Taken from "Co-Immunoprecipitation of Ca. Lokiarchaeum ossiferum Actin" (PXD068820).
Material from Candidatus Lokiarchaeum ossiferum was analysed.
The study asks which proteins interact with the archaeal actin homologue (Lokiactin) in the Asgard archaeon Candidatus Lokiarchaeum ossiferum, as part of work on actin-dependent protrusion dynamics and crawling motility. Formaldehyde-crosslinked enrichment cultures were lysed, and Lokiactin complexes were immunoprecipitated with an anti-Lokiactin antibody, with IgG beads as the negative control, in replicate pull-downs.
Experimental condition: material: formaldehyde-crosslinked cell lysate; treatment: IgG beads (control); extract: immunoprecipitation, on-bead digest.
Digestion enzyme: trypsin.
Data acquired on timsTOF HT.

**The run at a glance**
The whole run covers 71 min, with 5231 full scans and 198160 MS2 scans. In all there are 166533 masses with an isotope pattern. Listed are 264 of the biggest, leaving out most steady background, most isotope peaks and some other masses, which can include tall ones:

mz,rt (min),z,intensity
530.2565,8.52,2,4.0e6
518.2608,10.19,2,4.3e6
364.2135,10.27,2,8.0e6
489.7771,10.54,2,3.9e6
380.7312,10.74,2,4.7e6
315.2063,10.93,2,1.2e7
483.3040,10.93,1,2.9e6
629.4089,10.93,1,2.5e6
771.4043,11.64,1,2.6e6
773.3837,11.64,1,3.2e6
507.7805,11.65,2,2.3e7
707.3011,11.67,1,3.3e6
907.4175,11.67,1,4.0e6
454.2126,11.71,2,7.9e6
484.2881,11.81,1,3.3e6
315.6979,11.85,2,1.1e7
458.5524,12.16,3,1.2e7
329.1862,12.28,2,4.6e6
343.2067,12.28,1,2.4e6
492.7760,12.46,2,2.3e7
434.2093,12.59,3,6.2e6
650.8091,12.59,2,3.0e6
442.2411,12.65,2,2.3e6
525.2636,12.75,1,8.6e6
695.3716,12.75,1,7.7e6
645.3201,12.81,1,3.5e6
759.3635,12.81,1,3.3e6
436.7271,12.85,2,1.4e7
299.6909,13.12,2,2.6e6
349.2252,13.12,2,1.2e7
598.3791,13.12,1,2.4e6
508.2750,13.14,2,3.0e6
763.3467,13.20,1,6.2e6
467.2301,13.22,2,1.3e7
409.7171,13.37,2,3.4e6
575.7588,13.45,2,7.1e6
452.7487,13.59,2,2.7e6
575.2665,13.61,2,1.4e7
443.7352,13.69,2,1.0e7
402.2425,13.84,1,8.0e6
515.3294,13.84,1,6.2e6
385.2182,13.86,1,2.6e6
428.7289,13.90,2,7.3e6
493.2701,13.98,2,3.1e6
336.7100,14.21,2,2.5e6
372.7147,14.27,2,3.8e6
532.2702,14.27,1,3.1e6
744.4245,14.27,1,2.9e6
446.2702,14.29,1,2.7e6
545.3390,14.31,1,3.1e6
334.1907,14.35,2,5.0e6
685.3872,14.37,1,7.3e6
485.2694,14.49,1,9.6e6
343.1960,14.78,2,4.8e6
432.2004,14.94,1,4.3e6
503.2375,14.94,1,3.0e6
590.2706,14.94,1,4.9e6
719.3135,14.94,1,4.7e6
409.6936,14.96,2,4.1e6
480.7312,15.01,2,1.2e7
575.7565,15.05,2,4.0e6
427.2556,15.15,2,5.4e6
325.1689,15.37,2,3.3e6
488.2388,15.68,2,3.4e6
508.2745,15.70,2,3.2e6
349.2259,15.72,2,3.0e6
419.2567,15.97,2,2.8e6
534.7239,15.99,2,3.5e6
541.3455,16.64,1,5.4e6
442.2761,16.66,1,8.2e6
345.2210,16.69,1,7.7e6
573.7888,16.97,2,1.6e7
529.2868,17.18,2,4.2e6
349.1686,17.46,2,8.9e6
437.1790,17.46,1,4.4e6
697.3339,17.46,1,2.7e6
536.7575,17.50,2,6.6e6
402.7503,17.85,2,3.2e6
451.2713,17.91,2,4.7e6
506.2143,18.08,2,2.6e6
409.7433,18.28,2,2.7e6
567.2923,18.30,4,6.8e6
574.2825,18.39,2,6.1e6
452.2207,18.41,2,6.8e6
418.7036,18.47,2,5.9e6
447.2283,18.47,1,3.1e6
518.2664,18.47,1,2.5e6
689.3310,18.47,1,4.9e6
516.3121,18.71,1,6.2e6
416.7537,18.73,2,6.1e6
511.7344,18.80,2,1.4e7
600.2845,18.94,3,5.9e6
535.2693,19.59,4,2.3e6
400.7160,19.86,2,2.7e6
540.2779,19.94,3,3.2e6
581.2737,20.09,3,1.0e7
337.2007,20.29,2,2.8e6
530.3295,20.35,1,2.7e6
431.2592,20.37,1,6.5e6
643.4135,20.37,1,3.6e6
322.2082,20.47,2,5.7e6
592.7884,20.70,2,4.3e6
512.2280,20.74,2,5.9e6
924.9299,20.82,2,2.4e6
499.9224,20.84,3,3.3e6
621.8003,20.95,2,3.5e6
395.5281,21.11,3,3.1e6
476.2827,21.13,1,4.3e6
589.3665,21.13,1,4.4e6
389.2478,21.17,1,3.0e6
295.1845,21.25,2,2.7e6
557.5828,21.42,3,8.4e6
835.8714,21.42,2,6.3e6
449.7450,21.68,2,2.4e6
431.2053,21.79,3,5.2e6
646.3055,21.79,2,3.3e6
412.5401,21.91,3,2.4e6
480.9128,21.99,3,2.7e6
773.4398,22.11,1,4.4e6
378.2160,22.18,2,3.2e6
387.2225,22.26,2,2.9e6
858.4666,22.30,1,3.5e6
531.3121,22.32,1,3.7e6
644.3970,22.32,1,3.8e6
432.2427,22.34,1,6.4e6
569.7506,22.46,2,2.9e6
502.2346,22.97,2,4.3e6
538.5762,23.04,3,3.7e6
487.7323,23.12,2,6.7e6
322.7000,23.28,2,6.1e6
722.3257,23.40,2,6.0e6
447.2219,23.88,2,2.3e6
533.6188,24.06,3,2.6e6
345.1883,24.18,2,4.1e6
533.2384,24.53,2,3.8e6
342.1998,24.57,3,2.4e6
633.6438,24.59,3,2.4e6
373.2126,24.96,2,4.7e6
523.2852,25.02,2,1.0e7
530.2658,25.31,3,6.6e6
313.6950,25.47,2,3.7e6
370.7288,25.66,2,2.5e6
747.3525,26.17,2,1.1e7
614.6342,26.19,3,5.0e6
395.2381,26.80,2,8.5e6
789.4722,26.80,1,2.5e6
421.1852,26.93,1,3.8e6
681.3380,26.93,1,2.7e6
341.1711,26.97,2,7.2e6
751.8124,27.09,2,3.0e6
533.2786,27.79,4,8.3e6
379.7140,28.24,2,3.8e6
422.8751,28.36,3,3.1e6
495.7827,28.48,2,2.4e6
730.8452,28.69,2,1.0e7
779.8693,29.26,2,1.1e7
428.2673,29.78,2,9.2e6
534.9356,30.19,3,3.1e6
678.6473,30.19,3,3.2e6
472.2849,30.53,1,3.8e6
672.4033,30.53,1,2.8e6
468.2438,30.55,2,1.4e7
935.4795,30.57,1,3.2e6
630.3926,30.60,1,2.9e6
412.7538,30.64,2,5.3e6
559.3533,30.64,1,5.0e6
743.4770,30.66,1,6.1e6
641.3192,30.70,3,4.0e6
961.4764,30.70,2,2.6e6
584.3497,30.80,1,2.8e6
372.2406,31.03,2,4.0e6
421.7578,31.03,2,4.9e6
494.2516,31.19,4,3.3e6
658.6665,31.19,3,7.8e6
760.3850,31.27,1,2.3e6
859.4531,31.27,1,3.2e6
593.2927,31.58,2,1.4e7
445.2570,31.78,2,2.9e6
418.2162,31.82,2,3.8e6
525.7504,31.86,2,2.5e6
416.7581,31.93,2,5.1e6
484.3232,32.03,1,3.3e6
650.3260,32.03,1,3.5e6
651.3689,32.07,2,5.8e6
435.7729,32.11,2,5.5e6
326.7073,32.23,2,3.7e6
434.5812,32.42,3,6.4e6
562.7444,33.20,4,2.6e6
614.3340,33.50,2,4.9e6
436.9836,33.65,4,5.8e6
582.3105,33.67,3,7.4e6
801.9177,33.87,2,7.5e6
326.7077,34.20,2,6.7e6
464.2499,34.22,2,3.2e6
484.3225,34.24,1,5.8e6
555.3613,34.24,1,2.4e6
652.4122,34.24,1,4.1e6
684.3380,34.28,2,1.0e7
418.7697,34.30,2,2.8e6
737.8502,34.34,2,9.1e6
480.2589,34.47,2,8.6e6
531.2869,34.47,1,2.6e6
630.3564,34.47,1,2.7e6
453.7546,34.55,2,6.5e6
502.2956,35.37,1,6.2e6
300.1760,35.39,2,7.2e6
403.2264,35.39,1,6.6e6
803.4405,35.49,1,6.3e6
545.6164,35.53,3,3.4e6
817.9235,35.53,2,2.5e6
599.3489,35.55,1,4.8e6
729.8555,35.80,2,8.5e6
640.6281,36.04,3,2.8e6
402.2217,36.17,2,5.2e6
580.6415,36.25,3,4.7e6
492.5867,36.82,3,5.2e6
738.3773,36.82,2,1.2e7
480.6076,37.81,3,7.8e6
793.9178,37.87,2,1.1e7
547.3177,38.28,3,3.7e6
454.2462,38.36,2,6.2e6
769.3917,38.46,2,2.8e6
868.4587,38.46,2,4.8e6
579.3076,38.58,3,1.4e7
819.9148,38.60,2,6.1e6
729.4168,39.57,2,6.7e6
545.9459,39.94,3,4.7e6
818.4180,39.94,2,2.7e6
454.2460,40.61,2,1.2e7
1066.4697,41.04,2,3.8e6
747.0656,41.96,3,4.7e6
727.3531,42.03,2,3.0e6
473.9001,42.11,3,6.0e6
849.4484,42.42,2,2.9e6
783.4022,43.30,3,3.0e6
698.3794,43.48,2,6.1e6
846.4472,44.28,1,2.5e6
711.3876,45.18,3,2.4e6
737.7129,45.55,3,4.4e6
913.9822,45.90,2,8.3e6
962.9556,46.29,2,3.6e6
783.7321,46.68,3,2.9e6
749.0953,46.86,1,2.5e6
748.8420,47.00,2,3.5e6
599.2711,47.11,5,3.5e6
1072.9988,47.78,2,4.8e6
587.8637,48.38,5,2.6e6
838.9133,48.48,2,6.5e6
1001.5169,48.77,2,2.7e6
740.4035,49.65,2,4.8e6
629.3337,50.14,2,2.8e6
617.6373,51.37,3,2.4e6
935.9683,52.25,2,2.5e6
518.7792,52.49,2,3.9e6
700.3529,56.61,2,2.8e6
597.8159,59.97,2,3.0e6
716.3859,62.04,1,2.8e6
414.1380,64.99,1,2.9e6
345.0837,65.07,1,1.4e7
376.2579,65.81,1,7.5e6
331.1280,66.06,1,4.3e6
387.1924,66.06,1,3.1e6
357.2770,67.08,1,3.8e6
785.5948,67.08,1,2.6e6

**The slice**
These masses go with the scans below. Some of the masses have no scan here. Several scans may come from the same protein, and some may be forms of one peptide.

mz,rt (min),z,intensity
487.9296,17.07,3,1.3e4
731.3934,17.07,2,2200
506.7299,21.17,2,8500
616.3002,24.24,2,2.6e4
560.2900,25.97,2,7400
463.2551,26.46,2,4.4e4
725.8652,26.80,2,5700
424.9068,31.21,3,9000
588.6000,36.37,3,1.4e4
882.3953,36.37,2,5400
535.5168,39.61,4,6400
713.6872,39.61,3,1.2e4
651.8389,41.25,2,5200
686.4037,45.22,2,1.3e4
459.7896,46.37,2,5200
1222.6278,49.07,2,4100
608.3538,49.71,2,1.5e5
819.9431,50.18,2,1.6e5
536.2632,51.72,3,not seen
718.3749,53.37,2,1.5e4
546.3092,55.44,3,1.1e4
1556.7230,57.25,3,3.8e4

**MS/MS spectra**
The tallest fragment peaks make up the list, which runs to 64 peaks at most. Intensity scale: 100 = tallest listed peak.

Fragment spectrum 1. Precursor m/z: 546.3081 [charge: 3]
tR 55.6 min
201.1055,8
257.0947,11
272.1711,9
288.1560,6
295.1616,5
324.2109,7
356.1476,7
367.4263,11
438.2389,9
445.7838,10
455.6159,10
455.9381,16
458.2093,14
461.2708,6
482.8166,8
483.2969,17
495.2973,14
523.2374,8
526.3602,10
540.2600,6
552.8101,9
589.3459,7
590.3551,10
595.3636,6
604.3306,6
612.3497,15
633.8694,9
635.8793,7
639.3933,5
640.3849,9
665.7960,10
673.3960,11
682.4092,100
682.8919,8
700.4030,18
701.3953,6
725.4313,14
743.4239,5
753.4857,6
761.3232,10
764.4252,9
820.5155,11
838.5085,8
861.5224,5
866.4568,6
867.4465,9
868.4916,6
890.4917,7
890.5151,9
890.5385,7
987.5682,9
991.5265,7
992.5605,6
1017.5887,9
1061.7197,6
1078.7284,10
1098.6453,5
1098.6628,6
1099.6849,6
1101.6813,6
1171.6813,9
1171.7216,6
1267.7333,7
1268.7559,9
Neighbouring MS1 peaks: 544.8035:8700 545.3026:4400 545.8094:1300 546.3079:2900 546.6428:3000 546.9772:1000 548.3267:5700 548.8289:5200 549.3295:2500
ID: IC[Carbamidomethyl]PPALFLLHQSLK (strong)
Annotated peaks: 612.35 y_5 | 673.40 y_12-H2O++ | 682.41 y_12++ | 725.43 y_6 | 820.52 y_7-H2O | 838.51 y_7 | 1098.66 y_9

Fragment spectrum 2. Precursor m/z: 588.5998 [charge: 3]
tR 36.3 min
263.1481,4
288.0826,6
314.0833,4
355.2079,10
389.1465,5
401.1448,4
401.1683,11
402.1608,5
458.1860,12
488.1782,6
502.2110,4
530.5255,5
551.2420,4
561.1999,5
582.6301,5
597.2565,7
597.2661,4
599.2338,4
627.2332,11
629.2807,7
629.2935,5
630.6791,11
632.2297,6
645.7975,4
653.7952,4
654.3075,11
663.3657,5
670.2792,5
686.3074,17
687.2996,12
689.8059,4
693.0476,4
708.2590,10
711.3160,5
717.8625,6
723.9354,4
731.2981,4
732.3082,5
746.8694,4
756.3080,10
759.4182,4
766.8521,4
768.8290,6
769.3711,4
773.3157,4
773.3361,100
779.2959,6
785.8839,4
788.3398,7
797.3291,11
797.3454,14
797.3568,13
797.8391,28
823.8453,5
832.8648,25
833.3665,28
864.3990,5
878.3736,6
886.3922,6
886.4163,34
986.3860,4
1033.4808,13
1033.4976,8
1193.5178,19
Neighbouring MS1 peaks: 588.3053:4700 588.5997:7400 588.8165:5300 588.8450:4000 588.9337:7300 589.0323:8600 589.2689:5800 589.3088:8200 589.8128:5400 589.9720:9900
ID: VAGDDLC[Carbamidomethyl]FISGC[Carbamidomethyl]NHAK (very strong)
Annotated peaks: 288.08 internal-GDD | 355.21 y_3 | 389.15 internal-DLC[Carbamidomethyl] | 401.17 internal-GDDL | 458.19 b_5 | 597.27 y_10++ | 629.28 y_5 | 653.80 y_11++ | 686.31 y_6 | 711.32 y_12++ | 731.30 b_7 | 756.31 y_7-NH3 | 768.83 y_13++ | 773.34 y_7 | 788.34 y_14-H2O++ | 797.35 y_14++ | 823.85 y_15-H2O++ | 832.86 y_15++ | 833.37 y_15++ isotope | 878.37 b_8 | 886.42 y_8 | 1033.48 y_9 | 1193.52 y_10

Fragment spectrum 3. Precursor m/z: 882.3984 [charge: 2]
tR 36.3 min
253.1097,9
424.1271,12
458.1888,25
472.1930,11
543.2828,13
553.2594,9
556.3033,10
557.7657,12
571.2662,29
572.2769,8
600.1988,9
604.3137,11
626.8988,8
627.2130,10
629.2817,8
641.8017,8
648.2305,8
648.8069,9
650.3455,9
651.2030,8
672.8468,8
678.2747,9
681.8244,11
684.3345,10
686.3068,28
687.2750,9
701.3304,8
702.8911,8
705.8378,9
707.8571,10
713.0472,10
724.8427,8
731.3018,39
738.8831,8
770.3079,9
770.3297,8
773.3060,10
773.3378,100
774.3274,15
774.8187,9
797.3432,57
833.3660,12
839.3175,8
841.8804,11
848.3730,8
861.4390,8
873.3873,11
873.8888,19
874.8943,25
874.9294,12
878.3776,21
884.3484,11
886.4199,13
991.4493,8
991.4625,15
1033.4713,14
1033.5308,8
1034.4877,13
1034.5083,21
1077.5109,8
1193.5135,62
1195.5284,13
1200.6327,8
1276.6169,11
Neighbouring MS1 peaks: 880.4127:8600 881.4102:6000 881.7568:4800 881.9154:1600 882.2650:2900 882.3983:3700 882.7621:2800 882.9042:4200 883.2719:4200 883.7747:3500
The same neutral mass as scan 2, at another charge and at about the same time. The peaks in common include that scan's b_8, y_5, y_6, y_7, y_8, y_9, y_10 and y_14++.
ID: VAGDDLC[Carbamidomethyl]FISGC[Carbamidomethyl]NHAK (very strong)
Annotated peaks: 458.19 b_5 | 553.26 b_6-H2O | 571.27 b_6 | 629.28 y_5 | 686.31 y_6 | 731.30 b_7 | 773.34 y_7 | 797.34 y_14++ | 873.39 precursor-H2O++ | 873.89 precursor-NH3++ | 878.38 b_8 | 886.42 y_8 | 991.45 b_9 | 1033.47 y_9 | 1193.51 y_10

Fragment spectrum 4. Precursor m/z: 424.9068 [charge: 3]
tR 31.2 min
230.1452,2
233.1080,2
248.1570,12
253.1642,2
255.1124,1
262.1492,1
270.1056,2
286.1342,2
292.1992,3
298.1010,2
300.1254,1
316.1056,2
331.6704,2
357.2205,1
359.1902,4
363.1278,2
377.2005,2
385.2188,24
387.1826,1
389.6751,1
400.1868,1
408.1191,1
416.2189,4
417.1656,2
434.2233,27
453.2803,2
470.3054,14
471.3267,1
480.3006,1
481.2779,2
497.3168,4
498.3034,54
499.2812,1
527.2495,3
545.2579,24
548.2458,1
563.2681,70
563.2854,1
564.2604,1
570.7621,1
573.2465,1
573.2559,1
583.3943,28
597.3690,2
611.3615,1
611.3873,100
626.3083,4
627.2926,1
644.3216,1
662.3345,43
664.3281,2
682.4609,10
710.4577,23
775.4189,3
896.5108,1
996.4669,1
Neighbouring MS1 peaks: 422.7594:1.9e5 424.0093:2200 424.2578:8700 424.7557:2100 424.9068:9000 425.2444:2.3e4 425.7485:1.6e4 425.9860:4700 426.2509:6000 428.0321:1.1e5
ID: IRDLLVEGETK (very strong)
Annotated peaks: 248.16 y_2 | 253.16 b_2-NH3 | 331.67 y_6++ | 357.22 a_3 | 359.19 y_3-H2O | 377.20 y_3 | 385.22 b_3 | 434.22 y_4 | 470.31 a_4 | 481.28 b_4-NH3 | 498.30 b_4 | 545.26 y_5-H2O | 563.27 y_5 | 583.39 a_5 | 611.39 b_5 | 644.32 y_6-H2O | 662.33 y_6 | 682.46 a_6 | 710.46 b_6 | 775.42 y_7 | 896.51 b_8

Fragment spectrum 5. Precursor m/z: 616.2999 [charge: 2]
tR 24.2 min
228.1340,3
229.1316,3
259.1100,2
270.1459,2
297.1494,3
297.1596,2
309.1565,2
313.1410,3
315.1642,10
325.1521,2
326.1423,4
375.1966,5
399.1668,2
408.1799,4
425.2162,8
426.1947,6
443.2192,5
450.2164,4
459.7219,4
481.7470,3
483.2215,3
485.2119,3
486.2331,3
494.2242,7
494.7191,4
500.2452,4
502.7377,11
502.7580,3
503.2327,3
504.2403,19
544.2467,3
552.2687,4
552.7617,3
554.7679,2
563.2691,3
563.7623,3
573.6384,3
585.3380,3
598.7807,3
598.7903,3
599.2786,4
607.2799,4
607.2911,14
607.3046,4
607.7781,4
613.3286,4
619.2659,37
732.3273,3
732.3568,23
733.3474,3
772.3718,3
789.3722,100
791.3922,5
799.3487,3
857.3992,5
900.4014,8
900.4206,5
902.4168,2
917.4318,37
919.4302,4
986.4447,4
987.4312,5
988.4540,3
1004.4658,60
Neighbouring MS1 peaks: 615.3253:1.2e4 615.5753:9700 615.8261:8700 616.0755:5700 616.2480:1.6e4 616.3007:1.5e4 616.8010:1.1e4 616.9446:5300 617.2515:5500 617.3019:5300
ID: AGVSQGLDEAER (very strong)
Annotated peaks: 228.13 b_3 | 315.16 b_4 | 375.20 y_3 | 425.22 b_5-H2O | 426.19 b_5-NH3 | 443.22 b_5 | 450.22 y_8-H2O++ | 483.22 b_6-NH3 | 486.23 y_4-H2O | 494.22 y_9-NH3++ | 500.25 b_6 | 502.74 y_9++ | 504.24 y_4 | 552.27 y_10++ | 585.34 a_7 | 607.29 precursor-H2O++ | 613.33 b_7 | 619.27 y_5 | 732.36 y_6 | 789.37 y_7 | 857.40 b_9 | 900.40 y_8-NH3 | 917.43 y_8 | 986.44 y_9-H2O | 987.43 y_9-NH3 | 1004.47 y_9

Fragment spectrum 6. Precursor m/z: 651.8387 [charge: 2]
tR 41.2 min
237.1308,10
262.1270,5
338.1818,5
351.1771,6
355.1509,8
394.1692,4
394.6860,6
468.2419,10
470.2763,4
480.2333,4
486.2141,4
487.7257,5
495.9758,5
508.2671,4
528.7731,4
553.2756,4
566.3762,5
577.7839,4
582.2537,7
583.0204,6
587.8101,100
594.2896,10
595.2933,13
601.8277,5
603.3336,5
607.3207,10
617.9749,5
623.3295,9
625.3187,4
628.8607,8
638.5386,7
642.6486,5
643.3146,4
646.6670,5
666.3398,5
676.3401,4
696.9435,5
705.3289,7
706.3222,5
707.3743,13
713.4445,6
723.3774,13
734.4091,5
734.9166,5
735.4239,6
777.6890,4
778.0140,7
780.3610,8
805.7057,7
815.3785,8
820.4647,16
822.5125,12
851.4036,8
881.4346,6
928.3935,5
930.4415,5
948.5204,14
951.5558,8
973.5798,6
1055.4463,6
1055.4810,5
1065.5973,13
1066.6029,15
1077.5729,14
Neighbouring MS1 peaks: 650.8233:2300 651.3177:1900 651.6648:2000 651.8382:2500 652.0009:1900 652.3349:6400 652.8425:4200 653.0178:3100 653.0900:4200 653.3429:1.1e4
ID: GAPEQLLSIC[Carbamidomethyl]SK (very strong)
Annotated peaks: 394.17 y_3 | 468.24 internal-PEQL | 587.81 y_10++ | 594.29 y_5 | 623.33 y_11++ | 643.31 precursor-NH3++ | 707.37 y_6 | 820.46 y_7 | 948.52 y_8 | 1077.57 y_9

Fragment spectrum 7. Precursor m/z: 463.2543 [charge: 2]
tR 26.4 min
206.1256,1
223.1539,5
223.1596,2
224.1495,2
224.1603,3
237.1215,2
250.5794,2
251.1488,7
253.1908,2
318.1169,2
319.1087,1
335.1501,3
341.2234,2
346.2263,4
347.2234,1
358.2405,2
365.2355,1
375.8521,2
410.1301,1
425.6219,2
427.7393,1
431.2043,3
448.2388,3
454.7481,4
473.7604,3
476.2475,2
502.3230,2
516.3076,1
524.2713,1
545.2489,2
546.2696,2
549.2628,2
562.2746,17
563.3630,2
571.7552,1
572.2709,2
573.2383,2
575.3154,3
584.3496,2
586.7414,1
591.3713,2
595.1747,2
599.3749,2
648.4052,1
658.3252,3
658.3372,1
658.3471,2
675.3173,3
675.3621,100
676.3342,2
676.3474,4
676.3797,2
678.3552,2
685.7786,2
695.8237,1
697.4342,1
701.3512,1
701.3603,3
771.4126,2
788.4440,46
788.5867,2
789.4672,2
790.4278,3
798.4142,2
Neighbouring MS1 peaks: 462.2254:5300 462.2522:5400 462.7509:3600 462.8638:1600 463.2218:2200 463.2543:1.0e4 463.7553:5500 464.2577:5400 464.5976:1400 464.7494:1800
ID: HIINLC[Carbamidomethyl]R (very strong)
Annotated peaks: 223.15 a_2 | 251.15 b_2 | 318.12 y_2-NH3 | 335.15 y_2 | 346.23 b_3-H2O | 431.20 y_3-NH3 | 448.24 y_3 | 454.75 precursor-NH3++ | 545.25 y_4-NH3 | 562.27 y_4 | 563.36 a_5 | 591.37 b_5 | 658.34 y_5-NH3 | 675.36 y_5 | 771.41 y_6-NH3 | 788.44 y_6

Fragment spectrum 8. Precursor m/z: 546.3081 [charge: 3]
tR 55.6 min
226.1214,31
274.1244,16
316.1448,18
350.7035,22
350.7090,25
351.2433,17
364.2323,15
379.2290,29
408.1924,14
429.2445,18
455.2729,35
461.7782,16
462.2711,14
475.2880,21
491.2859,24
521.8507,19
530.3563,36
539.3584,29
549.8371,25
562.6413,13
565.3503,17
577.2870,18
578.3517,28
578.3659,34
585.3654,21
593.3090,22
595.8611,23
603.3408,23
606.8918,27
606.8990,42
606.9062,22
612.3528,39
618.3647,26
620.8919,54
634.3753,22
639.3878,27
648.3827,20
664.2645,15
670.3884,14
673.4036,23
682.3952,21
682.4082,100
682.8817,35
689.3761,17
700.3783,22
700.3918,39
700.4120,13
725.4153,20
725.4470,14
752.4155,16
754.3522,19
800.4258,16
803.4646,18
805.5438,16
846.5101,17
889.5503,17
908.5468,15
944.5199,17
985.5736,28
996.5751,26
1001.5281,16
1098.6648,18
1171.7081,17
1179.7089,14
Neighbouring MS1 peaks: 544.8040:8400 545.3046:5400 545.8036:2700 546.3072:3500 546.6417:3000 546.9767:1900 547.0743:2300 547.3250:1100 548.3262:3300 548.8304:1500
The same precursor as scan 1 and at about the same time. Shared peaks include that scan's y_5, y_9 and y_12++.
ID: IC[Carbamidomethyl]PPALFLLHQSLK (very strong)
Annotated peaks: 274.12 b_2 | 364.23 internal-LLH | 455.27 y_12+++ | 475.29 y_4 | 549.84 y_9++ | 585.37 y_10++ | 612.35 y_5 | 639.39 internal-PPALFL | 673.40 y_12-H2O++ | 682.41 y_12++ | 689.38 b_12++ | 985.57 y_8 | 1098.66 y_9

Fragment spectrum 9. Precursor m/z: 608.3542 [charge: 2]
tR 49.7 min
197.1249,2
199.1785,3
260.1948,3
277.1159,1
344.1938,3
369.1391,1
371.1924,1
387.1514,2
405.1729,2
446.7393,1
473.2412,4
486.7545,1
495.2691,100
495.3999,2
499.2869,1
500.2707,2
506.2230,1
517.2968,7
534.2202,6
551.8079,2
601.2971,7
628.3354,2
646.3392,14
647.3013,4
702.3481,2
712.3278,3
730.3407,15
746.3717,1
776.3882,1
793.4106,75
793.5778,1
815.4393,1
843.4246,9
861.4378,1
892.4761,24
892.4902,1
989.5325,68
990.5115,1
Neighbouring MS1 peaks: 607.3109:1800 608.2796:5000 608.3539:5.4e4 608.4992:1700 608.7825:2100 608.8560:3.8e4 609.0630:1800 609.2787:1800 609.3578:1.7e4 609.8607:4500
ID: LIPVFEQELK (very strong)
Annotated peaks: 199.18 a_2 | 260.19 y_2 | 277.12 internal-FE | 344.19 internal-PVF | 369.14 internal-EQE-H2O | 371.19 internal-QEL | 387.15 internal-EQE | 405.17 internal-FEQ | 446.74 y_7++ | 473.24 internal-PVFE | 486.75 y_8-NH3++ | 495.27 y_8++ | 499.29 y_4-H2O | 500.27 y_4-NH3 | 517.30 y_4 | 534.22 internal-FEQE | 551.81 y_9++ | 601.30 internal-PVFEQ | 628.34 y_5-H2O | 646.34 y_5 | 730.34 internal-PVFEQE | 776.39 y_6-NH3 | 793.41 y_6 | 892.48 y_7 | 989.53 y_8

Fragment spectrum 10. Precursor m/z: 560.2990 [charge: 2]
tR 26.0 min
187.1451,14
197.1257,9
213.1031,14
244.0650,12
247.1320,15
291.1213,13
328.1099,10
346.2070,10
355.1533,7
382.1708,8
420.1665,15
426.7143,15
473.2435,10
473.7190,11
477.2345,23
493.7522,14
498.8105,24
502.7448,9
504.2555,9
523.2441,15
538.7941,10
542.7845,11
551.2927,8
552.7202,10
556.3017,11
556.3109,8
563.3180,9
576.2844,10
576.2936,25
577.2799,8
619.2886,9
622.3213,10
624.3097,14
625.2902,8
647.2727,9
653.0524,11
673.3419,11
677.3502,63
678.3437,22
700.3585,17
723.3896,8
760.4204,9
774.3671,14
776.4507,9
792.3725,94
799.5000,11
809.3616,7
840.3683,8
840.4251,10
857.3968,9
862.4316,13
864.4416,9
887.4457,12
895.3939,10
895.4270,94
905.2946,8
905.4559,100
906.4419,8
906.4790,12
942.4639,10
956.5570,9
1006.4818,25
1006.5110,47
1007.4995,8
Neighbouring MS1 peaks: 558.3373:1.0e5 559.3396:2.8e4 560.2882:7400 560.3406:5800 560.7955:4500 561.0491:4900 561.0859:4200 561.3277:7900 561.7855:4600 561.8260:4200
ID: ITLDTETQAK (very strong)
Annotated peaks: 187.15 a_2 | 197.13 b_2-H2O | 346.21 y_3 | 551.29 precursor-H2O++ | 576.29 y_5 | 673.34 b_6 | 677.35 y_6 | 774.37 y_7-H2O | 792.37 y_7 | 887.45 y_8-H2O | 905.46 y_8 | 1006.51 y_9

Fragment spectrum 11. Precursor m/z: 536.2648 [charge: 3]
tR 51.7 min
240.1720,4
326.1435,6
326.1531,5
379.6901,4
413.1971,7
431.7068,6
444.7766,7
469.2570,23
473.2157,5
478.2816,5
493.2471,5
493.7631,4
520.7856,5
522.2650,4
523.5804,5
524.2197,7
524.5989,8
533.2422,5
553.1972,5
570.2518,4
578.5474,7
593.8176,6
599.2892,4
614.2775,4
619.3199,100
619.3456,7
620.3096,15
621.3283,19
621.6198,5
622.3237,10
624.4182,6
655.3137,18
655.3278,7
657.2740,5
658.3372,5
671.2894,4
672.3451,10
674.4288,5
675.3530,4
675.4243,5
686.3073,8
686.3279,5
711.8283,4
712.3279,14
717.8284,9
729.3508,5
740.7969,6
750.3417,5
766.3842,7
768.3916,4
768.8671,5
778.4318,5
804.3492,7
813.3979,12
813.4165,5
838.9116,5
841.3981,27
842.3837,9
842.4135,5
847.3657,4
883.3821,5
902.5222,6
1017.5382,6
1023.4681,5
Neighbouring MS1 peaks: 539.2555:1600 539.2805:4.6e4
ID: AIFHADWFPNNFK (very strong)
Annotated peaks: 326.14 internal-PNN | 469.26 b_4 | 473.22 internal-FPNN | 522.27 y_4 | 619.32 y_5 | 655.31 b_6 | 711.83 y_11++ | 766.38 y_6 | 813.40 a_7 | 841.40 b_7

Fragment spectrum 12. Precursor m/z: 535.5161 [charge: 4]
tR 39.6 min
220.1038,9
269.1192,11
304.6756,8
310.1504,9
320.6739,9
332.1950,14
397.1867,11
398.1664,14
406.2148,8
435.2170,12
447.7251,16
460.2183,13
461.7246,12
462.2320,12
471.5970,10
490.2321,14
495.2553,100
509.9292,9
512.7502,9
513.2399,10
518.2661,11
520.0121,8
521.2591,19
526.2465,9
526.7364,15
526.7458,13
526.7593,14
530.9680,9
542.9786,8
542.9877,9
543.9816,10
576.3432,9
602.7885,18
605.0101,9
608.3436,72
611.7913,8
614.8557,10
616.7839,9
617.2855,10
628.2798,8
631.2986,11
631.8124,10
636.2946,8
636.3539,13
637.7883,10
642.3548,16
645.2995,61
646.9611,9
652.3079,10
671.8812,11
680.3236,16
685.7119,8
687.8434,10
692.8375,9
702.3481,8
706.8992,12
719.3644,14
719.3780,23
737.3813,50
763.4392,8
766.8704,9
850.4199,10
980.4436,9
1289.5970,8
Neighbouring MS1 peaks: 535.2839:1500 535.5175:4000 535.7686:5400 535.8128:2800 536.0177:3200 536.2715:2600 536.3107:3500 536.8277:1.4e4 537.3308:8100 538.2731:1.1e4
ID: TAHSKPGNEFYGLEIYQGK (very strong)
Annotated peaks: 304.68 y_5++ | 310.15 b_3 | 332.20 y_3 | 397.19 b_4 | 398.17 internal-PGNE | 461.72 b_9++ | 495.26 y_4 | 526.25 b_10-H2O++ | 526.75 b_10-NH3++ | 608.34 y_5 | 616.78 b_11++ | 617.29 b_11++ isotope | 636.29 b_12-H2O++ | 645.30 b_12++ | 692.84 b_13-H2O++ | 719.38 y_6-H2O | 737.38 y_6 | 1289.60 b_12

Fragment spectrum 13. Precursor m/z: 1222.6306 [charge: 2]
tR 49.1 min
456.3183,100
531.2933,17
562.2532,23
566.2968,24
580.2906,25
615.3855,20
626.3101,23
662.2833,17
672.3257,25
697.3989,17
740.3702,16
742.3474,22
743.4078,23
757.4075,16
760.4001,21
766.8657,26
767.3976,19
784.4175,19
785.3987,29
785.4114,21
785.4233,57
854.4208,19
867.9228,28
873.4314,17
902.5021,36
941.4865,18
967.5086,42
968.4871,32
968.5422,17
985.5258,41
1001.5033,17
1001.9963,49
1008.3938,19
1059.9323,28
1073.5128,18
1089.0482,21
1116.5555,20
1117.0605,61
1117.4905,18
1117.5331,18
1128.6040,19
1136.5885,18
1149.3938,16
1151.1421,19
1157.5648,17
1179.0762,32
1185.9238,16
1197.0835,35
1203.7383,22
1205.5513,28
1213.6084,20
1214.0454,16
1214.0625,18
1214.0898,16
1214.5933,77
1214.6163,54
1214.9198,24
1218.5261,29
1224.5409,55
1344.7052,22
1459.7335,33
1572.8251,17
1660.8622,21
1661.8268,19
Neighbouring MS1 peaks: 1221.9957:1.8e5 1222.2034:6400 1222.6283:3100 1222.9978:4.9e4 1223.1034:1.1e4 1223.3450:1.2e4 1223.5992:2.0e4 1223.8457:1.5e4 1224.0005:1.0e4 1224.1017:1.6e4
ID: VIESNELSIDESNLTGESAPVLK (strong)
Annotated peaks: 456.32 y_4 | 672.33 b_6 | 757.41 a_7 | 767.40 b_7-H2O | 785.40 b_7 | 854.42 b_8-H2O | 967.51 b_9-H2O | 968.49 b_9-NH3 | 985.53 b_9 | 1116.56 y_21++ | 1213.61 precursor-H2O++ | 1214.09 precursor-NH3++ | 1344.71 y_13 | 1459.73 y_14 | 1572.83 y_15

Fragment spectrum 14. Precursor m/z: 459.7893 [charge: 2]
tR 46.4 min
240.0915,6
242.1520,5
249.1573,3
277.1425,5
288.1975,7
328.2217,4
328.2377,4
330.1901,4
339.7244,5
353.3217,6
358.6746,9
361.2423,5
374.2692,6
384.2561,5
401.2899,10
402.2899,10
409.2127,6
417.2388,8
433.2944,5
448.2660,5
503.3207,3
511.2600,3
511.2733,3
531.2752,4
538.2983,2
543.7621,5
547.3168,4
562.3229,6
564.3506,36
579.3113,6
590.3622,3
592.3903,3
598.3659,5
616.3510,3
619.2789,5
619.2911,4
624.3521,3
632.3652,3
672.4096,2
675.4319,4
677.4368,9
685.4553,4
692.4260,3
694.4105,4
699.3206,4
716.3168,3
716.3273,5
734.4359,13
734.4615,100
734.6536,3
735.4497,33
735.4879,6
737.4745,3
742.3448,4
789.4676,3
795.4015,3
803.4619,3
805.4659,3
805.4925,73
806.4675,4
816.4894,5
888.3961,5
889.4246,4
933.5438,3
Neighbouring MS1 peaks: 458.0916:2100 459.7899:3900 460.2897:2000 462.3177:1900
ID: LAGLYIIR (very strong)
Annotated peaks: 242.15 b_3 | 288.20 y_2 | 384.26 y_3-NH3 | 401.29 y_3 | 503.32 internal-LYII | 547.32 y_4-NH3 | 564.35 y_4 | 677.44 y_5 | 734.46 y_6 | 805.49 y_7

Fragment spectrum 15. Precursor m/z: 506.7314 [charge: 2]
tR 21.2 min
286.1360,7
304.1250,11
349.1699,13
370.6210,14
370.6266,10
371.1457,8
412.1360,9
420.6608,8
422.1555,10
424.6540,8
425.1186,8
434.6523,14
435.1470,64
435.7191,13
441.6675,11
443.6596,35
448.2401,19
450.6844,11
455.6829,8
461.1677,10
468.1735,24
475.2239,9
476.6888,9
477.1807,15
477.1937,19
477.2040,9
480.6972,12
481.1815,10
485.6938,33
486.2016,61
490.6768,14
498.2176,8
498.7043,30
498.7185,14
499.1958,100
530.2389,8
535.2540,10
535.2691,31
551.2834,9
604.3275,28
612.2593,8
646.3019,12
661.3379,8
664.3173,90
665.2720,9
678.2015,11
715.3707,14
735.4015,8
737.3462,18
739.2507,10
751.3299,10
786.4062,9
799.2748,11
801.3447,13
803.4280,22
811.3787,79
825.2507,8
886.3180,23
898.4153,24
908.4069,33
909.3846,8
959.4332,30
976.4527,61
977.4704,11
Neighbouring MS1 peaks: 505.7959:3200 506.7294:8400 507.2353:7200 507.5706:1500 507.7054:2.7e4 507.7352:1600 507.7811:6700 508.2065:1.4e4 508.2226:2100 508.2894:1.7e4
ID: NSFESVSDK (very strong)
Annotated peaks: 349.17 y_3 | 448.24 y_4 | 461.17 b_4-NH3 | 498.22 precursor-NH3++ | 535.27 y_5 | 646.30 y_6-H2O | 664.32 y_6 | 751.33 b_7 | 811.38 y_7 | 898.42 y_8

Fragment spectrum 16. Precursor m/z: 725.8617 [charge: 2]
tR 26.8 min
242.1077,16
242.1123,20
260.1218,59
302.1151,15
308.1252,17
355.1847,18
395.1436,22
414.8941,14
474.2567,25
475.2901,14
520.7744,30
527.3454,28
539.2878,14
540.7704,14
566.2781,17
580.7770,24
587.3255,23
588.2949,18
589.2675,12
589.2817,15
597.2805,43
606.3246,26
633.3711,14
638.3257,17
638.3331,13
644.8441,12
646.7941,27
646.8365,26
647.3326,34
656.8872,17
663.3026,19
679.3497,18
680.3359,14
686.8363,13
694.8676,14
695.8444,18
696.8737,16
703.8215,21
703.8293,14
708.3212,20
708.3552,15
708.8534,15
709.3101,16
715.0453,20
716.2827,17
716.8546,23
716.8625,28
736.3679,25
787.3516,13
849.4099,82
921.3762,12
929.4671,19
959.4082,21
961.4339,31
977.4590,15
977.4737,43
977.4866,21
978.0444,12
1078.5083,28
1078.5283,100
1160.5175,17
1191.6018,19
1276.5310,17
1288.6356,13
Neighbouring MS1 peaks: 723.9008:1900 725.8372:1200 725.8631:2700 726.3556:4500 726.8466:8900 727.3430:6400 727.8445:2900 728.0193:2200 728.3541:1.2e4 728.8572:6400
ID: TGTLTQNEMTVQK (very strong)
Annotated peaks: 242.11 b_3-H2O | 260.12 b_3 | 474.26 b_5 | 475.29 y_4 | 606.32 y_5 | 638.33 y_11-NH3++ | 646.84 y_11++ | 647.33 y_11++ isotope | 716.86 precursor-H2O++ | 849.41 y_7 | 959.41 b_9-NH3 | 977.47 y_8 | 1078.53 y_9 | 1191.60 y_10

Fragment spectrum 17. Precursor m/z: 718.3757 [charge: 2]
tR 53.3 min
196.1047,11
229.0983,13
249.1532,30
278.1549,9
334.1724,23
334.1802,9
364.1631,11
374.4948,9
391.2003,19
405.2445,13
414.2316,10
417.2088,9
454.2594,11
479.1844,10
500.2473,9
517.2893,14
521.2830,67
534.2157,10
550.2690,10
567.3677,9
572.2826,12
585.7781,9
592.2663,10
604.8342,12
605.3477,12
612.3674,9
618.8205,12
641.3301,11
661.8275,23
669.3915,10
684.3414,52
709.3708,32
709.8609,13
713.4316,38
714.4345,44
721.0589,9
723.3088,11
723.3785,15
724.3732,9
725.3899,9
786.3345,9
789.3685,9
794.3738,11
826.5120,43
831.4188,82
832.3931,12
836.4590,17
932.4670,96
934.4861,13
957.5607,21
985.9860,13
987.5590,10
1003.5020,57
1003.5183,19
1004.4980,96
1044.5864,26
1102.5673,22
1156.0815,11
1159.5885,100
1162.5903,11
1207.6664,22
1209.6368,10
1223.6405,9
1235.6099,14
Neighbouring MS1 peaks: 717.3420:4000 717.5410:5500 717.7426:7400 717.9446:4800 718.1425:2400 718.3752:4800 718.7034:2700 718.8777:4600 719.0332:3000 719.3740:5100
ID: IYGVATFYAQFR (very strong)
Annotated peaks: 334.17 b_3 | 391.20 internal-YGVA | 521.28 y_4 | 661.83 y_11++ | 684.34 y_5 | 709.37 precursor-H2O++ | 709.86 precursor-NH3++ | 831.42 y_6 | 932.47 y_7 | 1003.50 y_8 | 1102.57 y_9 | 1159.59 y_10

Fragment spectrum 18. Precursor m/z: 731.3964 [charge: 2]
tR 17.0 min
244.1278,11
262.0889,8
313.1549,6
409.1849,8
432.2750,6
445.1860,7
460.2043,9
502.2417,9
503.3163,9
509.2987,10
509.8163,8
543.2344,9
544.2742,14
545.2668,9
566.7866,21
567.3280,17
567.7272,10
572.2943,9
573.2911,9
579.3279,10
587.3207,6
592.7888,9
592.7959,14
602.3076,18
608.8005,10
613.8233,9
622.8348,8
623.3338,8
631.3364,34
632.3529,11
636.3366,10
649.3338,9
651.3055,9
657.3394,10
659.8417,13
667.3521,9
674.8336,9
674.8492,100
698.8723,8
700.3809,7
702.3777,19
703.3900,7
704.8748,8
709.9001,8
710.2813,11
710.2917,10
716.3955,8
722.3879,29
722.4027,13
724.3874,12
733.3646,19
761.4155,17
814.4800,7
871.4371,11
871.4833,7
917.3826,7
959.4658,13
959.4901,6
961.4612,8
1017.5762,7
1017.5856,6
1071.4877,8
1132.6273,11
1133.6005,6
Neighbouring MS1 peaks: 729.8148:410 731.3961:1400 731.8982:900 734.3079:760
ID: LSEDKKEEATALK (very strong)
Annotated peaks: 244.13 internal-ATA | 432.28 y_4 | 445.19 b_4 | 460.20 internal-SEDK | 503.32 y_5 | 509.30 y_9++ | 573.29 b_5 | 592.80 b_11-H2O++ | 631.34 y_11++ | 632.35 y_6 | 649.33 b_12-H2O++ | 674.85 y_12++ | 722.39 precursor-H2O++ | 761.42 y_7 | 871.48 y_8-H2O | 959.47 b_8 | 1017.59 y_9 | 1132.63 y_10

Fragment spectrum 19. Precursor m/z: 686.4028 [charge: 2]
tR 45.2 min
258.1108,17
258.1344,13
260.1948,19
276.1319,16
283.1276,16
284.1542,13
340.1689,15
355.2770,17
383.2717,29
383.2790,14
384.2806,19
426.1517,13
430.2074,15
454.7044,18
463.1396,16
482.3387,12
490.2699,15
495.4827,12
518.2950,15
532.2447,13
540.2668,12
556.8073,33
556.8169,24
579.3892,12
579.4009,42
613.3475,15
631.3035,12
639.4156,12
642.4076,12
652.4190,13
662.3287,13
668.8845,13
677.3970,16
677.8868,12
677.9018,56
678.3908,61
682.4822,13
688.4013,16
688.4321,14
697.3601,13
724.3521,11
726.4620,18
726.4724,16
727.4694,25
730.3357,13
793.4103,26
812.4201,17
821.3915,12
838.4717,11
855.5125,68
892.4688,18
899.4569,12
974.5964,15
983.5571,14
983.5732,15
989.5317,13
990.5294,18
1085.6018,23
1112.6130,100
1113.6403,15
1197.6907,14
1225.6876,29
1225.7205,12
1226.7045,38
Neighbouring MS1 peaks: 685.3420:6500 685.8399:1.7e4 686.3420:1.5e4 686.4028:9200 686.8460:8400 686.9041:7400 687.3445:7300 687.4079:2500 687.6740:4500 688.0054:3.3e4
Against scan 9, the neutral mass is about 156.10 Da heavier. Recurring here: scan 9's y_2, y_6, y_7 and y_8.
ID: RLIPVFEQELK (very strong)
Annotated peaks: 260.19 y_2 | 355.28 a_3 | 383.28 b_3 | 556.81 b_9++ | 579.40 b_5 | 613.35 b_10++ | 677.40 precursor-H2O++ | 677.89 precursor-NH3++ | 726.46 b_6 | 793.41 y_6 | 838.47 b_7-NH3 | 855.51 b_7 | 892.47 y_7 | 983.57 b_8 | 989.53 y_8 | 1085.60 y_9-NH3 | 1112.61 b_9 | 1197.69 y_10-H2O | 1225.69 b_10

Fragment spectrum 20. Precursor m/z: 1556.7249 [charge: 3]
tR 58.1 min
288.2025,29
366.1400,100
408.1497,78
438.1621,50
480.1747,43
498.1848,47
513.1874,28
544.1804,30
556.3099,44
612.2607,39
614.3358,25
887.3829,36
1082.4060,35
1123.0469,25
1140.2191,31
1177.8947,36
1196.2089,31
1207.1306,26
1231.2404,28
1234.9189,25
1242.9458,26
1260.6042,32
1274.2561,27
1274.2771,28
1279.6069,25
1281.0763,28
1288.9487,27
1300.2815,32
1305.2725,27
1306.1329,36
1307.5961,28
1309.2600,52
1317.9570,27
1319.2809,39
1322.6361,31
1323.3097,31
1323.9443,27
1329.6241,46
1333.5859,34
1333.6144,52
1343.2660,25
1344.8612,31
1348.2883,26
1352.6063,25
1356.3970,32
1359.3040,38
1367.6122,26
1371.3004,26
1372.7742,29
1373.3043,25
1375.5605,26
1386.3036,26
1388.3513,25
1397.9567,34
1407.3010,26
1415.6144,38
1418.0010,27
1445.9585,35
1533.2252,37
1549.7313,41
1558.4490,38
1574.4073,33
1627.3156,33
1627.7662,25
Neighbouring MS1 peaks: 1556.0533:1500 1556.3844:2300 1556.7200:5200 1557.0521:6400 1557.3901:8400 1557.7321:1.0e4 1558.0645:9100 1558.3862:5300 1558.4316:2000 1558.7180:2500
ID: no confident match

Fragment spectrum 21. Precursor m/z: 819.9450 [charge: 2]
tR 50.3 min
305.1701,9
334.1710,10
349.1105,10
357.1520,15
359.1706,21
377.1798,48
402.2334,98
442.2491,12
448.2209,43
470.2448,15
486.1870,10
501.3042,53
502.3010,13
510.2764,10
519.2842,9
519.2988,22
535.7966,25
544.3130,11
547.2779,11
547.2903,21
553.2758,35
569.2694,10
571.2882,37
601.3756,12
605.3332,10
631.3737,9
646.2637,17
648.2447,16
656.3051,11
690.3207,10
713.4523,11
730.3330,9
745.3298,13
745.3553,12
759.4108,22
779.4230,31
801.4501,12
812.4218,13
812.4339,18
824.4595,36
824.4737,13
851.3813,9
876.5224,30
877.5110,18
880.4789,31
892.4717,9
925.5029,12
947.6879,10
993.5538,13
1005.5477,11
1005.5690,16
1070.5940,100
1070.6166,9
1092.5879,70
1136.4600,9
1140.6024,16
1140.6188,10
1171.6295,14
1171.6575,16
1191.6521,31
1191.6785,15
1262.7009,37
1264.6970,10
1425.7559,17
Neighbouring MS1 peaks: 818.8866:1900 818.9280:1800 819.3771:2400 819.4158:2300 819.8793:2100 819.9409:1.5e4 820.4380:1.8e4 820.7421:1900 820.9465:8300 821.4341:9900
ID: NVYAVSEYLVVPASK (very strong)
Annotated peaks: 359.17 b_3-H2O | 377.18 b_3 | 402.23 y_4 | 448.22 b_4 | 501.30 y_5 | 547.29 b_5 | 713.45 y_7 | 745.36 b_7-H2O | 876.52 y_8 | 1005.57 y_9 | 1092.59 y_10 | 1191.65 y_11 | 1262.70 y_12 | 1425.76 y_13

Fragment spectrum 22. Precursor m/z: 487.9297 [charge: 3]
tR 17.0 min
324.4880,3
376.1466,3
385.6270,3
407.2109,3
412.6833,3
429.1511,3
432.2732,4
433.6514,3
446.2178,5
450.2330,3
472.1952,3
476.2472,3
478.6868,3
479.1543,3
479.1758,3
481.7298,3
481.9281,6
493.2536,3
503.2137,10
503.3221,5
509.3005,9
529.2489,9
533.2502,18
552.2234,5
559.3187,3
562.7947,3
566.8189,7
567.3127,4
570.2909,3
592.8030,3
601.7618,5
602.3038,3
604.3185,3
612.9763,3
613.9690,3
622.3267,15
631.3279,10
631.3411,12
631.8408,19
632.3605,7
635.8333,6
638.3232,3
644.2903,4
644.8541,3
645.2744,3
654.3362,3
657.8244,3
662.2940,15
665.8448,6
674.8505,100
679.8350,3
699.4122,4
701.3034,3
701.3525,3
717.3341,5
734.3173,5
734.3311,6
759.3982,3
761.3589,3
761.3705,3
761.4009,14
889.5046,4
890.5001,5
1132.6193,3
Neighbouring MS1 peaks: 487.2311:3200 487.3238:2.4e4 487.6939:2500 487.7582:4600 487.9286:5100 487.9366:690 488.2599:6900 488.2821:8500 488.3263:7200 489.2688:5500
Same neutral mass as scan 18, at another charge and at about the same time. The peaks in common include scan 18's y_4, y_5, y_6, y_7, y_9++, y_10, y_11++ and y_12++.
ID: LSEDKKEEATALK (very strong)
Annotated peaks: 407.21 b_7-NH3++ | 432.27 y_4 | 450.23 y_12+++ | 481.93 precursor-H2O+++ | 503.32 y_5 | 509.30 y_9++ | 566.82 y_10++ | 592.80 b_11-H2O++ | 622.33 y_11-H2O++ | 631.34 y_11++ | 632.36 y_6 | 665.84 y_12-H2O++ | 674.85 y_12++ | 761.40 y_7 | 889.50 y_8 | 890.50 y_8 isotope | 1132.62 y_10

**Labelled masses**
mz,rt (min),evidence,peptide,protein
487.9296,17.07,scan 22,LSEDKKEEATALK,BAR domain-containing protein (A0ABY6HQ20)
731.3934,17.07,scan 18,LSEDKKEEATALK,BAR domain-containing protein (A0ABY6HQ20)
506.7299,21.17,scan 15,NSFESVSDK,BAR domain-containing protein (A0ABY6HQ20)
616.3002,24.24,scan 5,AGVSQGLDEAER,Thermosome subunit alpha (A0ABY6HW68)
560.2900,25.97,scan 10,ITLDTETQAK,Glycoside hydrolase family 38 central domain-containing protein (A0ABY6HN65)
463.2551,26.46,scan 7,HIINLC[Carbamidomethyl]R,NADH-quinone oxidoreductase subunit NuoE (A0ABY6HPU9)
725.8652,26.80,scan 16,TGTLTQNEMTVQK,Potassium-transporting ATPase ATP-binding subunit (A0ABY6HNT4)
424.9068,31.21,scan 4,IRDLLVEGETK,Uncharacterized protein (A0ABY6HR78)
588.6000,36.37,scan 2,VAGDDLC[Carbamidomethyl]FISGC[Carbamidomethyl]NHAK,Thermosome subunit alpha (A0ABY6HW68)
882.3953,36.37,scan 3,VAGDDLC[Carbamidomethyl]FISGC[Carbamidomethyl]NHAK,Thermosome subunit alpha (A0ABY6HW68)
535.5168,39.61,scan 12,TAHSKPGNEFYGLEIYQGK,Thermosome subunit alpha (A0ABY6HW68)
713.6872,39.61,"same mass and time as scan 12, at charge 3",TAHSKPGNEFYGLEIYQGK,Thermosome subunit alpha (A0ABY6HW68)
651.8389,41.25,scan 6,GAPEQLLSIC[Carbamidomethyl]SK,Potassium-transporting ATPase ATP-binding subunit (A0ABY6HNT4)
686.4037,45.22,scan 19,RLIPVFEQELK,NADH-quinone oxidoreductase subunit NuoE (A0ABY6HPU9)
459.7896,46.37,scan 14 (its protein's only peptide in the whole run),LAGLYIIR,Uncharacterized protein (A0ABY6HW54) (rests on one peptide)
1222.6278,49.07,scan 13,VIESNELSIDESNLTGESAPVLK,Potassium-transporting ATPase ATP-binding subunit (A0ABY6HNT4)
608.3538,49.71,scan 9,LIPVFEQELK,NADH-quinone oxidoreductase subunit NuoE (A0ABY6HPU9)
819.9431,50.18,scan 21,NVYAVSEYLVVPASK,NADH-quinone oxidoreductase subunit NuoE (A0ABY6HPU9)
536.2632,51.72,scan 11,AIFHADWFPNNFK,Glycoside hydrolase family 38 central domain-containing protein (A0ABY6HN65)
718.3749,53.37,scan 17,IYGVATFYAQFR,NADH-quinone oxidoreductase subunit NuoE (A0ABY6HPU9)
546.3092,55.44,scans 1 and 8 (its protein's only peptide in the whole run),IC[Carbamidomethyl]PPALFLLHQSLK,4Fe-4S ferredoxin-type domain-containing protein (A0ABY6HMJ1) (rests on one peptide)
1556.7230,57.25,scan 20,unlabelled,-

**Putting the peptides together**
- Scans 2, 3, 5 and 12: 3 peptides of Thermosome subunit alpha (NEF87_004053, A0ABY6HW68). These scans cover residues 352-367, 375-386 and 465-483 of its 545 residues.
- Scans 6, 13 and 16: 3 peptides of Potassium-transporting ATPase ATP-binding subunit (NEF87_001458, A0ABY6HNT4). These scans cover residues 157-179, 334-346 and 472-483 of its 941 residues.
- Scans 7, 9, 17, 19 and 21: 5 peptides of NADH-quinone oxidoreductase subunit NuoE (NEF87_001207, A0ABY6HPU9). These scans cover residues 41-67, 74-80 and 91-101 of its 153 residues.
- Scans 10 and 11: 2 peptides of Glycoside hydrolase family 38 central domain-containing protein (NEF87_001227, A0ABY6HN65). These scans cover residues 107-119 and 700-709 of its 964 residues.
- Scans 15, 18 and 22: 2 peptides of BAR domain-containing protein (NEF87_001895, A0ABY6HQ20). These scans cover residues 9-17 and 42-54 of its 217 residues.